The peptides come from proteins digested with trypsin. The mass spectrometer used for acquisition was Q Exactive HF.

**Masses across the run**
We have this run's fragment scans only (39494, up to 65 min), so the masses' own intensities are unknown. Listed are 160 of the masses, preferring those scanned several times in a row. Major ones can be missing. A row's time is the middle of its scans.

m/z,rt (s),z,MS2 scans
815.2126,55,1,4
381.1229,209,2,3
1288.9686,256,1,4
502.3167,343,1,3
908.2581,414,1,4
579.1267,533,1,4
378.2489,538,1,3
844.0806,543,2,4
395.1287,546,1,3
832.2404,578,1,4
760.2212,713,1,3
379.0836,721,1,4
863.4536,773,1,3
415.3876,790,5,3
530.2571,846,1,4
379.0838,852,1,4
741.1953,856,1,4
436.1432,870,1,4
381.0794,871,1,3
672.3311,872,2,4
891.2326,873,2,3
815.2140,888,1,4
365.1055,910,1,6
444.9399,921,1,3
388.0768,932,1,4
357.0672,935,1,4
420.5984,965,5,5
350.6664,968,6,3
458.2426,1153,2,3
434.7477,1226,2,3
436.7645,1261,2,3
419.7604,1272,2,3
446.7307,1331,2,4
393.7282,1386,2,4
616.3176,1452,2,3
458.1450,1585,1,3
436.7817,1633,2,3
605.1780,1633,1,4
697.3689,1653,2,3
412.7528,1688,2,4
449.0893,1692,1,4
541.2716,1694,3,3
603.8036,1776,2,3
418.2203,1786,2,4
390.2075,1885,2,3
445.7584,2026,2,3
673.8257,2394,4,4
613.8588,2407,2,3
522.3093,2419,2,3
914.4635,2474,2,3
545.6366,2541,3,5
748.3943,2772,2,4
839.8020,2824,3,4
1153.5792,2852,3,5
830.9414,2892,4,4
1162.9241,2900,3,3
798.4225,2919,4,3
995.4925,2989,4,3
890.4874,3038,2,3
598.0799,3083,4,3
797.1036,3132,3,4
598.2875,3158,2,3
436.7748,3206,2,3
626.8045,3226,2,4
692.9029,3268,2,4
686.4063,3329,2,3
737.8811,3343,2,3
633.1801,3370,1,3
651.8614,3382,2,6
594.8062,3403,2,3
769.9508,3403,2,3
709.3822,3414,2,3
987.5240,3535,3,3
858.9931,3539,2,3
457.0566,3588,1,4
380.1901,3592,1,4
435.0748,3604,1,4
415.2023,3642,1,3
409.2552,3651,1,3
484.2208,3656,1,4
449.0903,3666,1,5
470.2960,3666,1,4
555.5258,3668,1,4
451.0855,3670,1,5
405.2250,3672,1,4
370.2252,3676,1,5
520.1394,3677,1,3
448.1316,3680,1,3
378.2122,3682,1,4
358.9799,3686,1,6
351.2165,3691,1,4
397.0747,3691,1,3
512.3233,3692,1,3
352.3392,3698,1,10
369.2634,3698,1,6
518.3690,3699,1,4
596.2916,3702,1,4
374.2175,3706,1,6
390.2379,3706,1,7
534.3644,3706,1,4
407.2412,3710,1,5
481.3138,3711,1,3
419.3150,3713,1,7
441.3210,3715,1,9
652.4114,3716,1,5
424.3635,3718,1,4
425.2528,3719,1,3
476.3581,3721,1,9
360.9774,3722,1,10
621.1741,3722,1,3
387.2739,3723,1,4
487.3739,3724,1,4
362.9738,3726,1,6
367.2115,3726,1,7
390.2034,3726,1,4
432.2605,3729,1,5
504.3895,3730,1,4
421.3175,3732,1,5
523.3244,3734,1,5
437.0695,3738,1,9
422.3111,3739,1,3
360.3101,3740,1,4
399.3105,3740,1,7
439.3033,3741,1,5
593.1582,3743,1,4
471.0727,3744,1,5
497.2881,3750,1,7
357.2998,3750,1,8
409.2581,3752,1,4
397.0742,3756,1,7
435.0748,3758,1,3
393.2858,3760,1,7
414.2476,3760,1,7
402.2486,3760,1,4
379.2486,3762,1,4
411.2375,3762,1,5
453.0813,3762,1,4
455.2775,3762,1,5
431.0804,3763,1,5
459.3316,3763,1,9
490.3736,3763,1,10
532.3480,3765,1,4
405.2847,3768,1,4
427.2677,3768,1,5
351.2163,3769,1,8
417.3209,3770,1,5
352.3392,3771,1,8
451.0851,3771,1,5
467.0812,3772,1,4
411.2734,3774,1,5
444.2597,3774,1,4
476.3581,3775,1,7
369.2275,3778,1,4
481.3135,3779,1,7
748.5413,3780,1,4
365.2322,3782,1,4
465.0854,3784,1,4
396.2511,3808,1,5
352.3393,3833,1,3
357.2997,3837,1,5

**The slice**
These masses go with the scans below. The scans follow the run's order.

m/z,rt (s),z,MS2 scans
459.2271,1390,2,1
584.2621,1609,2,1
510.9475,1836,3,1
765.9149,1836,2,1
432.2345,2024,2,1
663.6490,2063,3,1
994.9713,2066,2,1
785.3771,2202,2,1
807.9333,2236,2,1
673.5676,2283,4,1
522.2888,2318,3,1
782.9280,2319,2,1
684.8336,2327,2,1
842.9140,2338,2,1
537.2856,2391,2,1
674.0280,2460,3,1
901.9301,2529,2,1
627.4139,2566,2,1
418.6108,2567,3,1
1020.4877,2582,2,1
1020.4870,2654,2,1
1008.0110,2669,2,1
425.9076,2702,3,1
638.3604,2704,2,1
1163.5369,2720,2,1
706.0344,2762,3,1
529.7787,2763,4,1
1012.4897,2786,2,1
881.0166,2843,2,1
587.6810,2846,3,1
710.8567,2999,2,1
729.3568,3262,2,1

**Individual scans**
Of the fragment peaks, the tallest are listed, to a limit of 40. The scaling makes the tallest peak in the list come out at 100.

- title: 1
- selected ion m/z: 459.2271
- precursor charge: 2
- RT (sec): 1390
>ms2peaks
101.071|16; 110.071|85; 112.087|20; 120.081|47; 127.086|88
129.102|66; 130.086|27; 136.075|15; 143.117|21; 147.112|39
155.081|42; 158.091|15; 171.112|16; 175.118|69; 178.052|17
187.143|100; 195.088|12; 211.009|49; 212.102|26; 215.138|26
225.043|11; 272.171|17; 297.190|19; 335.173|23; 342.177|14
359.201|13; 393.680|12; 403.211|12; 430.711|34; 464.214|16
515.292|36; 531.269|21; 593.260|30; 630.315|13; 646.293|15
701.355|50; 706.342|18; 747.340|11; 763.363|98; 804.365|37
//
Leading candidate: GPGLEEGMK
ID confidence: good, 90%
Competing matches: none
Interpreted peaks:
127.086 → a2
129.102 → y1-H2O
130.086 → y1-NH3
147.112 → y1
155.081 → b2
212.102 → b3
335.173 → y3
430.711 → y8²⁺
464.214 → y4
593.260 → y5
706.342 → y6
763.363 → y7

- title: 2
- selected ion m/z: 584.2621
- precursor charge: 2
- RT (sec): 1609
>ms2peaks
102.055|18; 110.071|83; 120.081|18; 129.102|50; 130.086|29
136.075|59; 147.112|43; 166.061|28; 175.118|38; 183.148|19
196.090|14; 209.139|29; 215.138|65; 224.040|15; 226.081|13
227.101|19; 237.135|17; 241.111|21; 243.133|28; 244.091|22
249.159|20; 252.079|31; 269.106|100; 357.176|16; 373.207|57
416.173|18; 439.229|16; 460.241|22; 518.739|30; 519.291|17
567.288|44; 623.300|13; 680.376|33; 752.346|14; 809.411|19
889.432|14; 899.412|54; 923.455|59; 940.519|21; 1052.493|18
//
Leading candidate: MHFEYSPEK
ID confidence: firm, 99%
Competing matches: none
Interpreted peaks:
102.055 → E immonium
110.071 → H immonium
120.081 → F immonium
129.102 → y1-H2O
130.086 → y1-NH3
136.075 → Y immonium
147.112 → y1
227.101 → int PE
241.111 → a2
269.106 → b2
373.207 → y3
416.173 → b3
460.241 → y4
518.739 → y8²⁺
623.300 → y5
752.346 → y6
899.412 → y7

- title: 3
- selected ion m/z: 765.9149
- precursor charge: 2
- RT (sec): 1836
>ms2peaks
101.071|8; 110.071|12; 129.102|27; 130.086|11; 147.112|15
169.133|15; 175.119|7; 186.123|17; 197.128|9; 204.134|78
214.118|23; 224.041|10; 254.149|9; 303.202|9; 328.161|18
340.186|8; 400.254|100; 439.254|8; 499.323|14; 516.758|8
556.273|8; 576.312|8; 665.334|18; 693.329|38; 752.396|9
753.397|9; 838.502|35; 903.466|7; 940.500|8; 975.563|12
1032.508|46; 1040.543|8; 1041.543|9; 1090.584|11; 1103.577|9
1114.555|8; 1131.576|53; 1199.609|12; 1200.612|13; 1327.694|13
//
Leading candidate: VNNLDHPIEVPVGK
ID confidence: firm, 99%
Competing matches: none
Interpreted peaks:
110.071 → H immonium
129.102 → y1-H2O
130.086 → y1-NH3
147.112 → y1
169.133 → int VP-CO
186.123 → a2
197.128 → int VP
204.134 → y2
214.118 → b2
254.149 → int PVG
303.202 → y3
328.161 → b3
340.186 → int PIE
400.254 → y4
439.254 → int PIEV
499.323 → y5
516.758 → b9²⁺
556.273 → b5
665.334 → a6
693.329 → b6
838.502 → y8
903.466 → b8
975.563 → y9
1032.508 → b9
1090.584 → y10
1103.577 → a10
1114.555 → b10-NH3
1131.576 → b10
1327.694 → b12

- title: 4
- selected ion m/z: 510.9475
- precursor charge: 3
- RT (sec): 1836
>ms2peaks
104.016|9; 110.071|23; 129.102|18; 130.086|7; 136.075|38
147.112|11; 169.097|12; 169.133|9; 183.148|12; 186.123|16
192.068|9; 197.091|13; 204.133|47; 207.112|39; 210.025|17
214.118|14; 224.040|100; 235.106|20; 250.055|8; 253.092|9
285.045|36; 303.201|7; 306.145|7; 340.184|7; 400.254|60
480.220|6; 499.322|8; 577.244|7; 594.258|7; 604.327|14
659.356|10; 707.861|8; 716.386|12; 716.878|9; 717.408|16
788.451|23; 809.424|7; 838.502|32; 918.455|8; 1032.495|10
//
The same neutral mass as scan 3, in a different charge state and at about the same time. The peaks in common include scan 3's b2, y1, y2, y3, y4, y5 and y8.
Leading candidate: VNNLDHPIEVPVGK
ID confidence: firm, 99%
Competing matches: none
Interpreted peaks:
110.071 → H immonium
129.102 → y1-H2O
130.086 → y1-NH3
147.112 → y1
186.123 → a2
197.091 → b2-NH3
204.133 → y2
214.118 → b2
303.201 → y3
340.184 → int PIE
400.254 → y4
480.220 → int NLDH
499.322 → y5
659.356 → y12²⁺
707.861 → y13-NH3²⁺
716.386 → y13²⁺
838.502 → y8
Probably mixed in: AYALSEQLK (2+), giving b2 235.106, b3 306.145, y5 604.327, y6 717.408, y7 788.451

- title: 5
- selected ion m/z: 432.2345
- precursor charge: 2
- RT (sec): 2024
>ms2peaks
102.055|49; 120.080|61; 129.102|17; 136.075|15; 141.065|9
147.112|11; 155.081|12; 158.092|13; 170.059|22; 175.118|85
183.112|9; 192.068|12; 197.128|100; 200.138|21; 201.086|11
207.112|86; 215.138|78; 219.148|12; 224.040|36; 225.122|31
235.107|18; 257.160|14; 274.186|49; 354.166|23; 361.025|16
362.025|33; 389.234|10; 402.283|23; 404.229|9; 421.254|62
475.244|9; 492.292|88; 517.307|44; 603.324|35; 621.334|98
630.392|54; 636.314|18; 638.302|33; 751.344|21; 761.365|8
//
Leading candidate: ELEAFVR
ID confidence: firm, 99%
Competing matches: none
Interpreted peaks:
102.055 → a1
120.080 → F immonium
158.092 → y1-NH3
175.118 → y1
201.086 → int EA
215.138 → a2
225.122 → b2-H2O
257.160 → y2-NH3
274.186 → y2
354.166 → b3-H2O
404.229 → y3-NH3
421.254 → y3
492.292 → y4
603.324 → y5-H2O
621.334 → y5

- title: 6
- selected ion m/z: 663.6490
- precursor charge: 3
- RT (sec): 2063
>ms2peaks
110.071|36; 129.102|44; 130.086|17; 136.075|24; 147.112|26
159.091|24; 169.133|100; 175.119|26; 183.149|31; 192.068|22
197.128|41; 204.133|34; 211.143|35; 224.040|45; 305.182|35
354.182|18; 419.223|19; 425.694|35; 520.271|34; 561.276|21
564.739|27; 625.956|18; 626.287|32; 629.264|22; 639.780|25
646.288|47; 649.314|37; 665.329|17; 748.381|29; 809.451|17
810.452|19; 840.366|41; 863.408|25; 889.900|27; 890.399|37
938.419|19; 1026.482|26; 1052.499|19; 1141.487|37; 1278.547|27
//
Leading candidate: LPVNTWHDYDVETNTGK
ID confidence: firm, 99%
Competing matches: none
Interpreted peaks:
110.071 → H immonium
129.102 → y1-H2O
130.086 → y1-NH3
136.075 → Y immonium
147.112 → y1
159.091 → W immonium
169.133 → int PV-CO
183.149 → a2
197.128 → int PV
204.133 → y2
211.143 → b2
305.182 → y3
419.223 → y4
520.271 → y5
625.956 → y16³⁺
626.287 → y16³⁺ isotope
639.780 → y11²⁺
649.314 → y6
748.381 → y7
840.366 → y14²⁺
863.408 → y8
889.900 → y15²⁺
890.399 → y15²⁺ isotope
938.419 → y16²⁺
1141.487 → y10
1278.547 → y11

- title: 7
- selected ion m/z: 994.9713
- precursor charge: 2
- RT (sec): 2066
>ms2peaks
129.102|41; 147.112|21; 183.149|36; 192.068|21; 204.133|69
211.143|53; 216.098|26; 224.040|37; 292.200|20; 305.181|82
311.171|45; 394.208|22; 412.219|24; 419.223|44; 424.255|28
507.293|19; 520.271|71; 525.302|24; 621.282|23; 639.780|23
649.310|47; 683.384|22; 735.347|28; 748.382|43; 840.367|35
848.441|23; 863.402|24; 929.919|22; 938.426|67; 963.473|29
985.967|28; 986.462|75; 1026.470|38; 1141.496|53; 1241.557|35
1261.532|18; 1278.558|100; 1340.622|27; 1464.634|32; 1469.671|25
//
Same neutral mass as scan 6, at another charge and at about the same time. The peaks in common include scan 6's y6, y7, y8, y10, y11, y11²⁺, y14²⁺ and y16²⁺.
Leading candidate: LPVNTWHDYDVETNTGK
ID confidence: firm, 99%
Competing matches: none
Interpreted peaks:
129.102 → y1-H2O
147.112 → y1
183.149 → a2
204.133 → y2
211.143 → b2
216.098 → int NT
292.200 → b3-H2O
305.181 → y3
311.171 → int PVN
412.219 → int PVNT
419.223 → y4
424.255 → b4
507.293 → b5-H2O
520.271 → y5
525.302 → b5
621.282 → b10²⁺
639.780 → y11²⁺
649.310 → y6
748.382 → y7
840.367 → y14²⁺
848.441 → b7
863.402 → y8
929.919 → y16-NH3²⁺
938.426 → y16²⁺
963.473 → b8
985.967 → p-H2O²⁺
986.462 → p-NH3²⁺
1026.470 → y9
1141.496 → y10
1241.557 → b10
1261.532 → y11-NH3
1278.558 → y11
1340.622 → b11
1464.634 → y12
1469.671 → b12

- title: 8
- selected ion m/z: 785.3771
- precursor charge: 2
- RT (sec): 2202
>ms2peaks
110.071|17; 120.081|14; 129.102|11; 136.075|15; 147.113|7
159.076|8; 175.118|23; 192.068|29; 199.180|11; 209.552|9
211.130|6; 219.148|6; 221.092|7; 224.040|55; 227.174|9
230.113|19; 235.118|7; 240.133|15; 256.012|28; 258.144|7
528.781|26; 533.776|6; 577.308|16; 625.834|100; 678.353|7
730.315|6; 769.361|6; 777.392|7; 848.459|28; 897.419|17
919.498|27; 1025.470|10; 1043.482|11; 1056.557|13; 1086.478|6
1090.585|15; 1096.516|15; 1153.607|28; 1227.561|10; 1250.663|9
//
Leading candidate: SAALMAQGASGMVYGR
ID confidence: firm, 99%
Competing matches: none
Interpreted peaks:
136.075 → Y immonium
159.076 → b2
175.118 → y1
230.113 → b3
769.361 → y7
897.419 → y9
1025.470 → y10
1096.516 → y11
1227.561 → y12

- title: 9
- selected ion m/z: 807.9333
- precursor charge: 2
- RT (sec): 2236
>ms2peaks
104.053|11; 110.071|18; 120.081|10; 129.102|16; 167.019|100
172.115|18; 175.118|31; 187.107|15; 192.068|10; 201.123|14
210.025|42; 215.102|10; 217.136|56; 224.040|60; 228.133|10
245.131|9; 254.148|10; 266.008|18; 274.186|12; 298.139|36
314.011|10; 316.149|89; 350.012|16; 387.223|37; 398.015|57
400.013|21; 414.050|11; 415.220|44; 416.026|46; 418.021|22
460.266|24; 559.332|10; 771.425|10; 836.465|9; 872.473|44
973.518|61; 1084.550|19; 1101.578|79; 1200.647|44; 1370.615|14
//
Leading candidate: VTDVVQTGQQVWVR
ID confidence: firm, 99%
Competing matches: none
Interpreted peaks:
175.118 → y1
187.107 → int DV-CO
201.123 → b2
215.102 → int DV
228.133 → int VQ
274.186 → y2
298.139 → b3-H2O
316.149 → b3
387.223 → a4
415.220 → b4
460.266 → y3
559.332 → y4
872.473 → y7
973.518 → y8
1084.550 → y9-NH3
1101.578 → y9
1200.647 → y10

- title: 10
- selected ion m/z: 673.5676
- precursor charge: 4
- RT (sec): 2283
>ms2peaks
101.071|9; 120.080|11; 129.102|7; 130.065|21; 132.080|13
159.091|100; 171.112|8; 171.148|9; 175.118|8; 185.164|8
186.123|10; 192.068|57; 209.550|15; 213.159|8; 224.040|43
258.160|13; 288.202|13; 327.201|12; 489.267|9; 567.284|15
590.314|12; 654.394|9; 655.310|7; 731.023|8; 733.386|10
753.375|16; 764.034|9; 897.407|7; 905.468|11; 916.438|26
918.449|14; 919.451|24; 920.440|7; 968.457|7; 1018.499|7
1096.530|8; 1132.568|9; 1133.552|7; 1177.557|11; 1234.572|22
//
Leading candidate: unassigned

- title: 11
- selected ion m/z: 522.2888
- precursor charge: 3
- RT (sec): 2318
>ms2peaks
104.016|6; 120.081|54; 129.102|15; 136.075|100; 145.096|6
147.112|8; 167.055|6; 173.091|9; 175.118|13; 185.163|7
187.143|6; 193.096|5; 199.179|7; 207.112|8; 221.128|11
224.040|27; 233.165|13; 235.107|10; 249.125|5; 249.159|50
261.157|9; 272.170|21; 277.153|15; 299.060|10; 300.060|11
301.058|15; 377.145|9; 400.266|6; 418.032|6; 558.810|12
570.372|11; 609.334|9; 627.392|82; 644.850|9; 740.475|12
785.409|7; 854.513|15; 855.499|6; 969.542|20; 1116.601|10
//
Leading candidate: IYATFDNIGGLKPR
ID confidence: firm, 99%
Competing matches: none
Interpreted peaks:
120.081 → F immonium
136.075 → Y immonium
145.096 → int AT-CO
173.091 → int AT
175.118 → y1
207.112 → int YA-CO
221.128 → int TF-CO
235.107 → int YA
249.125 → int TF
249.159 → a2
272.170 → y2
277.153 → b2
377.145 → int FDN
400.266 → y3
558.810 → y10²⁺
570.372 → y5
609.334 → y11²⁺
627.392 → y6
644.850 → y12²⁺
740.475 → y7
854.513 → y8
969.542 → y9
1116.601 → y10

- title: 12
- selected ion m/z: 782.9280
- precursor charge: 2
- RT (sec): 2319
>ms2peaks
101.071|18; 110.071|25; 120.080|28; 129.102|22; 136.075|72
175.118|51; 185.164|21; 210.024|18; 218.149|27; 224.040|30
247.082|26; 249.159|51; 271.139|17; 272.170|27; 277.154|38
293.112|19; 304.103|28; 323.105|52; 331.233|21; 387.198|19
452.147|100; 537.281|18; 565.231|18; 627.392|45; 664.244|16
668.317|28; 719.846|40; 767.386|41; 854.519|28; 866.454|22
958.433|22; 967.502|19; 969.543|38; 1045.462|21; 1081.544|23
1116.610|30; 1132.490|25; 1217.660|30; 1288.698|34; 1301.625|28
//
The same neutral mass as scan 11, in a different charge state and at about the same time. Shared peaks include that scan's b2, y1, y2, y6, y8, y9 and y10.
Leading candidate: IYATFDNIGGLKPR
ID confidence: firm, 99%
Competing matches: none
Interpreted peaks:
120.080 → F immonium
136.075 → Y immonium
175.118 → y1
249.159 → a2
272.170 → y2
277.154 → b2
627.392 → y6
854.519 → y8
969.543 → y9
1116.610 → y10
1217.660 → y11
1288.698 → y12

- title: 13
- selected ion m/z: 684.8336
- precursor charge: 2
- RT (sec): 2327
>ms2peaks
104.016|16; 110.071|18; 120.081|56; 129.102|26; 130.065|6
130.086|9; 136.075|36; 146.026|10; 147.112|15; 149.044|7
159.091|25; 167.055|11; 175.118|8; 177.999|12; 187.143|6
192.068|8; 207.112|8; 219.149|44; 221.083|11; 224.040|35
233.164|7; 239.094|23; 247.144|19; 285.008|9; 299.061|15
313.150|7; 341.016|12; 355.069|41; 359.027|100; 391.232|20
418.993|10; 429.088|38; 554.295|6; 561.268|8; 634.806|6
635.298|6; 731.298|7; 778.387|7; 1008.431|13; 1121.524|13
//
Leading candidate: VFLDDHSYPFK isolated at M+1
ID confidence: firm, 99%
Competing matches: none
Interpreted peaks:
110.071 → H immonium
120.081 → F immonium
129.102 → y1-H2O
130.086 → y1-NH3
136.075 → Y immonium
147.112 → y1
219.149 → a2
247.144 → b2
391.232 → y3
554.295 → y4
561.268 → y9²⁺
634.806 → y10²⁺
778.387 → y6
1008.431 → y8
1121.524 → y9

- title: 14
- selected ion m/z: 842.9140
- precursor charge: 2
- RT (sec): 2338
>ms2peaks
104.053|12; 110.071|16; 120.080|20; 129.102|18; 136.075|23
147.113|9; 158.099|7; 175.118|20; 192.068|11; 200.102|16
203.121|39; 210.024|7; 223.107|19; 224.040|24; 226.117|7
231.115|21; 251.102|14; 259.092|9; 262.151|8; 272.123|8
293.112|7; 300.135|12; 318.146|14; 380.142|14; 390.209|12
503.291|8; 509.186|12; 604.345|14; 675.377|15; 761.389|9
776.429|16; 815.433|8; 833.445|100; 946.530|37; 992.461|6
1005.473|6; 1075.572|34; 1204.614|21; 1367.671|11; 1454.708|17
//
Leading candidate: MVSYEEIGTATIQSR
ID confidence: firm, 99%
Competing matches: none
Interpreted peaks:
104.053 → M immonium
136.075 → Y immonium
175.118 → y1
203.121 → a2
223.107 → int SY-CO
231.115 → b2
251.102 → int SY
259.092 → int EE
262.151 → y2
293.112 → int YE
300.135 → b3-H2O
318.146 → b3
380.142 → int SYE
390.209 → y3
503.291 → y4
509.186 → int SYEE
604.345 → y5
675.377 → y6
776.429 → y7
815.433 → y8-H2O
833.445 → y8
946.530 → y9
1075.572 → y10
1204.614 → y11
1367.671 → y12
1454.708 → y13

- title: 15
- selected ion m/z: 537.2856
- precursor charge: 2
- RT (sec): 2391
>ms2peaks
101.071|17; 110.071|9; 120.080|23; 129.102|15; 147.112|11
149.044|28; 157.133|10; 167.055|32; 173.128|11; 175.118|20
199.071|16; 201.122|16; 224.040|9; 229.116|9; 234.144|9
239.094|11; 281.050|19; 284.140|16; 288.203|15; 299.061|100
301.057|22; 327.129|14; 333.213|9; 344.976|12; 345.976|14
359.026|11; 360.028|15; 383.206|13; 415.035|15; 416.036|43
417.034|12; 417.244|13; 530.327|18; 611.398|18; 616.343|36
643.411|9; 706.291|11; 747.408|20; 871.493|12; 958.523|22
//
Leading candidate: DTQIPWVSK
ID confidence: firm, 99%
Competing matches: none
Interpreted peaks:
101.071 → Q immonium
129.102 → y1-H2O
147.112 → y1
199.071 → b2-H2O
234.144 → y2
327.129 → b3-H2O
333.213 → y3
616.343 → y5
958.523 → y8
Probably mixed in: ISNNLLELR (2+), giving y1 175.118, b2 201.122, y2 288.203, y3 417.244, y4 530.327, y5 643.411, y7 871.493

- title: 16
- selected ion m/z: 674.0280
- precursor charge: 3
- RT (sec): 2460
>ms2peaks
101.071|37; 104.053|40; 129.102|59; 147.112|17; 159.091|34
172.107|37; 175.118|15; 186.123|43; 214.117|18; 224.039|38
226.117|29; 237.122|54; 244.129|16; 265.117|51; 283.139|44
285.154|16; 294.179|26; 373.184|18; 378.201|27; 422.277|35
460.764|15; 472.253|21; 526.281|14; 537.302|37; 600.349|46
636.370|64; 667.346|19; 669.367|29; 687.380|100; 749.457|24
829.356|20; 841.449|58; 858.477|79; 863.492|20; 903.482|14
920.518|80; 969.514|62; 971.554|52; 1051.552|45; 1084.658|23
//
Leading candidate: KPQFVSPGQMGNIVDKFK
ID confidence: firm, 99%
Competing matches: none
Interpreted peaks:
101.071 → Q immonium
104.053 → M immonium
129.102 → y1-H2O
147.112 → y1
226.117 → int PQ
244.129 → int DK
283.139 → int PGQ
285.154 → int GNI
294.179 → y2
373.184 → int PQF
422.277 → y3
460.764 → y8²⁺
472.253 → int PQFV
526.281 → y9²⁺
537.302 → y4
600.349 → b5
636.370 → y5
667.346 → y12²⁺
669.367 → b6-H2O
687.380 → b6
749.457 → y6
841.449 → b8
863.492 → y7
903.482 → y8-NH3
920.518 → y8
969.514 → b9
1051.552 → y9

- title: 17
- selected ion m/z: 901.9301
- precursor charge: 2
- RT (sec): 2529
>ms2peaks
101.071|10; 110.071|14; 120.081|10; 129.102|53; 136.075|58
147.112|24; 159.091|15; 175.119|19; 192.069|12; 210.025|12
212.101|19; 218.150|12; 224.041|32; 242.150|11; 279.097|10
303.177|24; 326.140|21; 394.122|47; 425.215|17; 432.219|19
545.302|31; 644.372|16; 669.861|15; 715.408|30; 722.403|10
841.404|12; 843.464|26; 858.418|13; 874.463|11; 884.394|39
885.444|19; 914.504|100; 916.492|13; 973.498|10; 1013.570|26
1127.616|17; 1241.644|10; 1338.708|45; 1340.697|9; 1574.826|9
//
Leading candidate: YDDAPNNVAQAVIEARG
ID confidence: good, 90%
Competing matches: none
Interpreted peaks:
101.071 → Q immonium
136.075 → Y immonium
212.101 → int PN
279.097 → b2
303.177 → y3
394.122 → b3
425.215 → int PNNV
432.219 → y4
545.302 → y5
644.372 → y6
669.861 → y13²⁺
715.408 → y7
843.464 → y8
914.504 → y9
1013.570 → y10
1127.616 → y11
1241.644 → y12
1338.708 → y13

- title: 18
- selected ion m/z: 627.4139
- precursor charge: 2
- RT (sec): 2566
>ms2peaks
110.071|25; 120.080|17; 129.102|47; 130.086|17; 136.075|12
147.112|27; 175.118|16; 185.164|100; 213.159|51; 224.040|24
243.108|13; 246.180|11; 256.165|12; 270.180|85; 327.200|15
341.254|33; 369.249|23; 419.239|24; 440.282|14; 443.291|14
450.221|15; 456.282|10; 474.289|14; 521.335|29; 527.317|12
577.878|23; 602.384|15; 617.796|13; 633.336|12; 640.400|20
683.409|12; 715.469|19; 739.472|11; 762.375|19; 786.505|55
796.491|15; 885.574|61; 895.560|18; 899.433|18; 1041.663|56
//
Leading candidate: VLGVVALKDIVK
ID confidence: firm, 99%
Competing matches: none
Interpreted peaks:
129.102 → y1-H2O
130.086 → y1-NH3
147.112 → y1
185.164 → a2
213.159 → b2
246.180 → y2
256.165 → int GVV
270.180 → b3
327.200 → int GVVA
341.254 → y3-H2O
369.249 → b4
443.291 → y8²⁺
456.282 → y4-H2O
474.289 → y4
521.335 → y10²⁺
577.878 → y11²⁺
602.384 → y5
715.469 → y6
786.505 → y7
885.574 → y8
895.560 → b9
1041.663 → y10

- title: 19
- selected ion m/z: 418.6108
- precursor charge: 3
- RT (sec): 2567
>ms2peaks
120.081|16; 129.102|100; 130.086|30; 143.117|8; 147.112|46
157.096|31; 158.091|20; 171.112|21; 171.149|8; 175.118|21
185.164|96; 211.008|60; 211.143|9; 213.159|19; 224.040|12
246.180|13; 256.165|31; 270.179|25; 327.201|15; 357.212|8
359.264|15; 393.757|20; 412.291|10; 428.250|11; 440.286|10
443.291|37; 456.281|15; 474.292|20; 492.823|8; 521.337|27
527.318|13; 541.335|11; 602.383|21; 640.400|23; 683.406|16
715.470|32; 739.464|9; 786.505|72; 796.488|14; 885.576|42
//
Same neutral mass as scan 18, at another charge and at about the same time. The peaks in common include scan 18's y2, y4, y5, y6, y7, y8, y8²⁺ and y10²⁺.
Leading candidate: VLGVVALKDIVK
ID confidence: firm, 99%
Competing matches: none
Interpreted peaks:
129.102 → y1-H2O
130.086 → y1-NH3
143.117 → int LG-CO
147.112 → y1
157.096 → int GV
171.112 → int LG
185.164 → a2
213.159 → b2
246.180 → y2
256.165 → int GVV
270.179 → b3
327.201 → int GVVA
357.212 → int LKD
359.264 → y3
393.757 → y7²⁺
412.291 → int VALK
428.250 → int ALKD
443.291 → y8²⁺
456.281 → y4-H2O
474.292 → y4
492.823 → y9²⁺
521.337 → y10²⁺
602.383 → y5
715.470 → y6
786.505 → y7
885.576 → y8

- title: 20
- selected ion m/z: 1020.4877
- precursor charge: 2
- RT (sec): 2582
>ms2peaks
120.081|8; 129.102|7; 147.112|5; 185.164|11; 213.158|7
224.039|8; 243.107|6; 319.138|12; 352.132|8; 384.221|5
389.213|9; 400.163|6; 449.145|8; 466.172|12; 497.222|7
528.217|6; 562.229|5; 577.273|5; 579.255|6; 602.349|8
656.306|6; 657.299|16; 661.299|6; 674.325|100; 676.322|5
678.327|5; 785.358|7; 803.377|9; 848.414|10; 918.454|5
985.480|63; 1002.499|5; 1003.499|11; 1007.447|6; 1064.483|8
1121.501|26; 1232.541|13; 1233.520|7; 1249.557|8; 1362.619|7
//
Leading candidate: VINGFM[Oxidation]IQGGGFEPGMNQK
ID confidence: firm, 99%
Competing matches: none
Interpreted peaks:
120.081 → F immonium
129.102 → y1-H2O
147.112 → y1
185.164 → a2
213.158 → b2
243.107 → int NQ
319.138 → int NGF
352.132 → int GFM[Oxidation]
384.221 → b4
389.213 → y3
400.163 → int PGMN
466.172 → int NGFM[Oxidation]
528.217 → int PGMNQ
577.273 → y5
657.299 → y6-NH3
661.299 → b6-NH3
674.325 → y6
678.327 → b6
785.358 → y7-H2O
803.377 → y7
1007.447 → y9
1064.483 → y10
1121.501 → y11
1232.541 → y12-NH3
1249.557 → y12

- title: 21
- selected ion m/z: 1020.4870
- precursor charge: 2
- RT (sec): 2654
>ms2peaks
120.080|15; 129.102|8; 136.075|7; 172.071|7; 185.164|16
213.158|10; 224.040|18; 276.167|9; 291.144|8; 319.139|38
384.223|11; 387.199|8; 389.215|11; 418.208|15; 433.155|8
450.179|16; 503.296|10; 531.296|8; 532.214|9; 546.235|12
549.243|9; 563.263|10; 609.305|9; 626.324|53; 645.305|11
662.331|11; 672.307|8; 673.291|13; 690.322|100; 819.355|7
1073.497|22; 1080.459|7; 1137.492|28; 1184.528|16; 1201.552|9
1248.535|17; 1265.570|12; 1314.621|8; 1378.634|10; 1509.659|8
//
The same precursor as scan 20. A modification may sit on another residue here, which would move the fragments between the two sites. The peaks in common include scan 20's b2, b4 and y3.
Leading candidate: VINGFMIQGGGFEPGM[Oxidation]NQK
ID confidence: firm, 98%
Competing matches: none
Interpreted peaks:
120.080 → F immonium
129.102 → y1-H2O
172.071 → int NG
185.164 → a2
213.158 → b2
319.139 → int NGF
384.223 → b4
389.215 → y3
450.179 → int NGFM
503.296 → a5
531.296 → b5
626.324 → y6-CH4SO
645.305 → b6-NH3
662.331 → b6
673.291 → y6-NH3
690.322 → y6
819.355 → y7
1073.497 → y11-CH4SO
1080.459 → y10
1137.492 → y11
1201.552 → y12-CH4SO
1248.535 → y12-NH3
1265.570 → y12
1378.634 → y13
1509.659 → y14

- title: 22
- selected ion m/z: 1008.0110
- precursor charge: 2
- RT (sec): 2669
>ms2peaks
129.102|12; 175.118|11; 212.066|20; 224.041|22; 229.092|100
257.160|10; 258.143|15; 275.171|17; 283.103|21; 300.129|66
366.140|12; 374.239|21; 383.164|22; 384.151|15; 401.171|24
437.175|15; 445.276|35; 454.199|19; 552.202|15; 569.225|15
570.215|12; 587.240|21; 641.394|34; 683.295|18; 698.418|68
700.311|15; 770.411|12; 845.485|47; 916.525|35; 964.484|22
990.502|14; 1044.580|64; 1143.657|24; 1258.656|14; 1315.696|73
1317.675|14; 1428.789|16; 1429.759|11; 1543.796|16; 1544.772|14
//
Leading candidate: NNATADIGDVGAAFGPVAVQK
ID confidence: firm, 99%
Competing matches: none
Interpreted peaks:
129.102 → y1-H2O
212.066 → b2-NH3
229.092 → b2
257.160 → y2-H2O
258.143 → y2-NH3
275.171 → y2
283.103 → b3-NH3
300.129 → b3
374.239 → y3
383.164 → b4-H2O
384.151 → b4-NH3
445.276 → y4
454.199 → b5-H2O
569.225 → b6-H2O
570.215 → b6-NH3
587.240 → b6
641.394 → y6
683.295 → b7-NH3
698.418 → y7
845.485 → y8
916.525 → y9
1044.580 → y11
1143.657 → y12
1315.696 → y14
1428.789 → y15
1543.796 → y16

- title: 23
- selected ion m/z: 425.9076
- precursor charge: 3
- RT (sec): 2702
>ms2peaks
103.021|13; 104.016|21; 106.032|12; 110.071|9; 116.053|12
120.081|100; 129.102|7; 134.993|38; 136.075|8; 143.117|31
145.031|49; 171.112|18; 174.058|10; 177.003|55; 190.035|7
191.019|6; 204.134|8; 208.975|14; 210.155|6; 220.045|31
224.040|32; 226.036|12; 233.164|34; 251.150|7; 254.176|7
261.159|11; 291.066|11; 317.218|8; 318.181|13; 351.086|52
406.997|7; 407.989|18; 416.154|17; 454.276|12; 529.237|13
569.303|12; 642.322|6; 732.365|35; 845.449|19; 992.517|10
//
Leading candidate: IGLFLYDHLGK
ID confidence: firm, 99%
Competing matches: none
Interpreted peaks:
110.071 → H immonium
120.081 → F immonium
129.102 → y1-H2O
136.075 → Y immonium
143.117 → a2
171.112 → b2
204.134 → y2
317.218 → y3
318.181 → int GLF
416.154 → int YDH
454.276 → y4
529.237 → int LYDH
569.303 → y5
732.365 → y6
845.449 → y7
992.517 → y8

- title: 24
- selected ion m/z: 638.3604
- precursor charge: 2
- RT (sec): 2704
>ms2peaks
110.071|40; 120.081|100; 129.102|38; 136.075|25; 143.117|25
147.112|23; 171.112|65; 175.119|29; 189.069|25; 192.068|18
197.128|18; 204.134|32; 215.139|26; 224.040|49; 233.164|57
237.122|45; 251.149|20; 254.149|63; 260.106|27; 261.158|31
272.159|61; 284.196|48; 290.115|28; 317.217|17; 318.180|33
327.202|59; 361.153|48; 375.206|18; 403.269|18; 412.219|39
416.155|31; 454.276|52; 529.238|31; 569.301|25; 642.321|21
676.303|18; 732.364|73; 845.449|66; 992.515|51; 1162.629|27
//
Same neutral mass as scan 23, in a different charge state and at about the same time. Recurring here: scan 23's b2, y2, y3, y4, y5, y6, y7 and y8.
Leading candidate: IGLFLYDHLGK
ID confidence: firm, 99%
Competing matches: none
Interpreted peaks:
110.071 → H immonium
120.081 → F immonium
129.102 → y1-H2O
136.075 → Y immonium
143.117 → a2
147.112 → y1
171.112 → b2
204.134 → y2
233.164 → int LF-CO
251.149 → int HL
261.158 → int LF
284.196 → b3
317.217 → y3
318.180 → int GLF
416.155 → int YDH
454.276 → y4
529.238 → int LYDH
569.301 → y5
732.364 → y6
845.449 → y7
992.515 → y8
1162.629 → y10

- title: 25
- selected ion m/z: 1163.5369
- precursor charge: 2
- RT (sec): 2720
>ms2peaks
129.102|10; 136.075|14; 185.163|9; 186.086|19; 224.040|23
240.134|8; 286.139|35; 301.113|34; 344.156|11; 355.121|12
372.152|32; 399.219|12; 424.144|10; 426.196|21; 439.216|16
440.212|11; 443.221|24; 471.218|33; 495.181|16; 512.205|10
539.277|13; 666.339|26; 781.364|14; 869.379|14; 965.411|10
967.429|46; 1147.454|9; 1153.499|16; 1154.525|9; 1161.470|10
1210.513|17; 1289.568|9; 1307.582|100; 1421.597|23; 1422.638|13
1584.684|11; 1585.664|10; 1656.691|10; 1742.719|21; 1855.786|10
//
Leading candidate: GQDAVISAYNPGWGEDNLYEK
ID confidence: firm, 99%
Competing matches: none
Interpreted peaks:
129.102 → y1-H2O
136.075 → Y immonium
186.086 → b2
286.139 → int DAV
301.113 → b3
344.156 → a4
355.121 → b4-NH3
372.152 → b4
399.219 → int DAVI
439.216 → y3
443.221 → a5
471.218 → b5
666.339 → y5
781.364 → y6
967.429 → y8
1153.499 → y9
1154.525 → p-H2O²⁺
1210.513 → y10
1289.568 → y11-H2O
1307.582 → y11
1584.684 → y13

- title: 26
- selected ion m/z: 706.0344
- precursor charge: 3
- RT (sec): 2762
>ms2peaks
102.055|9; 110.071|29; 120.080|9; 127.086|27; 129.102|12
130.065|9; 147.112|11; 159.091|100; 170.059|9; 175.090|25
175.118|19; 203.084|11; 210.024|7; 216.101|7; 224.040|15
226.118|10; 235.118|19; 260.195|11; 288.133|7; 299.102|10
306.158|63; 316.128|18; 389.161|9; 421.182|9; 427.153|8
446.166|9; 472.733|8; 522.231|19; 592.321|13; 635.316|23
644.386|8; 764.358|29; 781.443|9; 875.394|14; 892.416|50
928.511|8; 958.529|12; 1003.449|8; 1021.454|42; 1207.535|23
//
Leading candidate: HPSALATHEMLFHWLVAR
ID confidence: good, 90%
Competing matches: none
Interpreted peaks:
102.055 → E immonium
110.071 → H immonium
120.080 → F immonium
159.091 → W immonium
175.118 → y1
235.118 → b2
472.733 → b9²⁺
644.386 → y5
781.443 → y6
928.511 → y7
Probably mixed in: AMWEQELTDMR (2+), giving b2 203.084, y2 306.158, b3 389.161, y3 421.182, y4 522.231, y5 635.316, y6 764.358, y7 892.416, y8 1021.454, y9 1207.535

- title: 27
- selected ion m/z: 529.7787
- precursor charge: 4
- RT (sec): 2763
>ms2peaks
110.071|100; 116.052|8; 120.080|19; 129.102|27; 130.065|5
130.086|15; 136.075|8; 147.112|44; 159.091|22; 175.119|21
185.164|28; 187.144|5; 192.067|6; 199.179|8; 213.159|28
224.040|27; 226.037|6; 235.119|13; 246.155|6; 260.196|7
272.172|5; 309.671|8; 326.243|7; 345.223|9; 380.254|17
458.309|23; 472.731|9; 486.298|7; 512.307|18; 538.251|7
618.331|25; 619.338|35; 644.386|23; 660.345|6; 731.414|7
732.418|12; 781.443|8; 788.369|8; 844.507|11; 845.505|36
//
The same neutral mass as scan 26, in a different charge state and at about the same time. Recurring here: that scan's b2, b9²⁺, y1, y5 and y6.
Leading candidate: HPSALATHEMLFHWLVAR
ID confidence: firm, 99%
Competing matches: none
Interpreted peaks:
110.071 → H immonium
120.080 → F immonium
159.091 → W immonium
175.119 → y1
235.119 → b2
246.155 → y2
345.223 → y3
458.309 → y4
472.731 → b9²⁺
538.251 → b10²⁺
644.386 → y5
660.345 → y17³⁺
781.443 → y6
Probably mixed in: LVILPQAFR (2+), giving b2 213.159, b3 326.243, y5 618.331, y6 731.414, y7 844.507

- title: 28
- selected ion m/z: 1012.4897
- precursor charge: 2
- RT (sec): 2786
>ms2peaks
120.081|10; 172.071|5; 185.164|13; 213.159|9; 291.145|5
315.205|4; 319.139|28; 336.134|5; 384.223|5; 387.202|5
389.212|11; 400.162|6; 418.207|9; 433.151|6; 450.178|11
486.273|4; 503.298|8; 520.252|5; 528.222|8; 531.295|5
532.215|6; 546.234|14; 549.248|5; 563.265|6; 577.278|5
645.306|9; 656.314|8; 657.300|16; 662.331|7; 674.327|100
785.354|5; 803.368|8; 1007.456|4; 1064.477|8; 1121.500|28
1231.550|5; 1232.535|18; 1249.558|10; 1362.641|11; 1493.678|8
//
Relative to scan 21, this peptide measures about 15.99 Da lighter. Shared peaks include that scan's b2, b4, b5, b6 and y3. Moved by the same mass: that scan's y6 to 674.327, y7 to 803.368, y10 to 1064.477, y11 to 1121.500, y12 to 1249.558.
Leading candidate: VINGFMIQGGGFEPGMNQK
ID confidence: firm, 99%
Competing matches: none
Interpreted peaks:
120.081 → F immonium
172.071 → int NG
185.164 → a2
213.159 → b2
319.139 → int NGF
336.134 → int GFM
384.223 → b4
389.212 → y3
400.162 → int PGMN
450.178 → int NGFM
503.298 → a5
520.252 → y4
528.222 → int PGMNQ
531.295 → b5
577.278 → y5
645.306 → b6-NH3
657.300 → y6-NH3
662.331 → b6
674.327 → y6
785.354 → y7-H2O
803.368 → y7
1007.456 → y9
1064.477 → y10
1121.500 → y11
1231.550 → y12-H2O
1232.535 → y12-NH3
1249.558 → y12
1362.641 → y13
1493.678 → y14

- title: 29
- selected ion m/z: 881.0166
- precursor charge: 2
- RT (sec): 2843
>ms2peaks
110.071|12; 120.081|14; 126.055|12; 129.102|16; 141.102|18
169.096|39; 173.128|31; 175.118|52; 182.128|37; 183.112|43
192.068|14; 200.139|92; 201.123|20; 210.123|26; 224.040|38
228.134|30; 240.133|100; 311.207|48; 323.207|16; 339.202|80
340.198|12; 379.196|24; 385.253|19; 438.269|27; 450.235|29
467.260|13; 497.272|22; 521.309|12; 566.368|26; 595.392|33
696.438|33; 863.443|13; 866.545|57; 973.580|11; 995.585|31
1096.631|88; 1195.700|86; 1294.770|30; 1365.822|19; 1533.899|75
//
Leading candidate: QVPAAVVTEGITPLPIR
ID confidence: firm, 99%
Competing matches: none
Interpreted peaks:
141.102 → int PA-CO
169.096 → int PA
173.128 → int VT-CO
175.118 → y1
183.112 → int VT-H2O
200.139 → a2
201.123 → int VT
210.123 → b2-H2O
228.134 → b2
240.133 → int PAA
339.202 → int VPAA
379.196 → b4-NH3
385.253 → y3
438.269 → int PAAVV
450.235 → b5-NH3
467.260 → b5
595.392 → y5
696.438 → y6
866.545 → y8
995.585 → y9
1096.631 → y10
1195.700 → y11
1294.770 → y12
1533.899 → y15

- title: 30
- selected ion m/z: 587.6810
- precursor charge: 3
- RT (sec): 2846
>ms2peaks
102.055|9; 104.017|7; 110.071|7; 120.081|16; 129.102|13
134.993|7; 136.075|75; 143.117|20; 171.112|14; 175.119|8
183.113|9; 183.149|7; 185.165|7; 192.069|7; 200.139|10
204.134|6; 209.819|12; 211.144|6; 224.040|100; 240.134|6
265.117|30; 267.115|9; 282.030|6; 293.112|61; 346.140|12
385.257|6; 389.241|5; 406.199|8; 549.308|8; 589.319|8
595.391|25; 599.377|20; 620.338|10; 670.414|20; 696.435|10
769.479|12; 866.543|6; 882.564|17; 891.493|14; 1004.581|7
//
The same neutral mass as scan 29, at another charge and at about the same time. Shared peaks include scan 29's y1, y3, y5, y6 and y8.
Leading candidate: QVPAAVVTEGITPLPIR
ID confidence: good, 90%
Competing matches: none
Interpreted peaks:
102.055 → E immonium
175.119 → y1
200.139 → a2
385.257 → y3
595.391 → y5
696.435 → y6
866.543 → y8

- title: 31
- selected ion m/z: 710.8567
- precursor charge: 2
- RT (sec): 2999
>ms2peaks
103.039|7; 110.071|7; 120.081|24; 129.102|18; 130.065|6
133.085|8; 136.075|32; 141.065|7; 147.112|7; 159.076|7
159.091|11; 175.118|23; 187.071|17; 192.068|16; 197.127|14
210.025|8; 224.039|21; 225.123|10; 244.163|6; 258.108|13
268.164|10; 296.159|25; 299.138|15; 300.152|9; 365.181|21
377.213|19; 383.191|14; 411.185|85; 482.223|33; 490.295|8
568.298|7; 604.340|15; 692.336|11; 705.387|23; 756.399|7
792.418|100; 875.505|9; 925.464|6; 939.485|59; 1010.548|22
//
Leading candidate: [Gln->pyro-Glu]-QLADAFSTNITTR
ID confidence: firm, 99%
Competing matches: none
Interpreted peaks:
120.081 → F immonium
159.076 → int AD-CO
175.118 → y1
187.071 → int AD
197.127 → a2
225.123 → b2
258.108 → int ADA
268.164 → a3
296.159 → b3
300.152 → int LAD
377.213 → y3
383.191 → a4
411.185 → b4
482.223 → b5
490.295 → y4
604.340 → y5
705.387 → y6
792.418 → y7
939.485 → y8

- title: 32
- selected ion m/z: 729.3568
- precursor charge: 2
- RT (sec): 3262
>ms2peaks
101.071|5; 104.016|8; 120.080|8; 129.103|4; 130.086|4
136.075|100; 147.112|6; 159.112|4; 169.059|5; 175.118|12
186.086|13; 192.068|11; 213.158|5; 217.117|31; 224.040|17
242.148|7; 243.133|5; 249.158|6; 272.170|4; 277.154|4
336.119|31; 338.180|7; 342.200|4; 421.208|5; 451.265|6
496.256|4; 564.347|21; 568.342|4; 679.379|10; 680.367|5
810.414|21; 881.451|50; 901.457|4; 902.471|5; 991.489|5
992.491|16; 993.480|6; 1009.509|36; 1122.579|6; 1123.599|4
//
Leading candidate: GDYLQAMDLLYR
ID confidence: firm, 99%
Competing matches: none
Interpreted peaks:
101.071 → Q immonium
136.075 → Y immonium
175.118 → y1
242.148 → int LQ
249.158 → int YL-CO
277.154 → int YL
336.119 → b3
338.180 → y2
342.200 → int DLL
451.265 → y3
496.256 → y8-H2O²⁺
564.347 → y4
679.379 → y5
810.414 → y6
881.451 → y7
992.491 → y8-NH3
1009.509 → y8

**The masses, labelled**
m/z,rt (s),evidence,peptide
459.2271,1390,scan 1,GPGLEEGMK
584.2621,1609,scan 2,MHFEYSPEK
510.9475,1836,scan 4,VNNLDHPIEVPVGK
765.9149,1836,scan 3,VNNLDHPIEVPVGK
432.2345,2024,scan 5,ELEAFVR
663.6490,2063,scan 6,LPVNTWHDYDVETNTGK
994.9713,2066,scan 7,LPVNTWHDYDVETNTGK
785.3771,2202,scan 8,SAALMAQGASGMVYGR
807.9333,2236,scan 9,VTDVVQTGQQVWVR
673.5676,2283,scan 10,unknown
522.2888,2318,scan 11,IYATFDNIGGLKPR
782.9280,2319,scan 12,IYATFDNIGGLKPR
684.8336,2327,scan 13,VFLDDHSYPFK isolated at M+1
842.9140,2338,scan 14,MVSYEEIGTATIQSR
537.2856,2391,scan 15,DTQIPWVSK
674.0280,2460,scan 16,KPQFVSPGQMGNIVDKFK
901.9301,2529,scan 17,YDDAPNNVAQAVIEARG
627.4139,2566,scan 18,VLGVVALKDIVK
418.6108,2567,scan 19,VLGVVALKDIVK
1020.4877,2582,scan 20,VINGFM[Oxidation]IQGGGFEPGMNQK
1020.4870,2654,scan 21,VINGFMIQGGGFEPGM[Oxidation]NQK
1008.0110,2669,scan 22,NNATADIGDVGAAFGPVAVQK
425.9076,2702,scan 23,IGLFLYDHLGK
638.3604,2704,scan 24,IGLFLYDHLGK
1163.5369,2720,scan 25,GQDAVISAYNPGWGEDNLYEK
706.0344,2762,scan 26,HPSALATHEMLFHWLVAR
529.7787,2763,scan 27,HPSALATHEMLFHWLVAR
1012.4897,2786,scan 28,VINGFMIQGGGFEPGMNQK
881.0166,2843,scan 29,QVPAAVVTEGITPLPIR
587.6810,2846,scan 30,QVPAAVVTEGITPLPIR
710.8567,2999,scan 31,[Gln->pyro-Glu]-QLADAFSTNITTR
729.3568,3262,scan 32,GDYLQAMDLLYR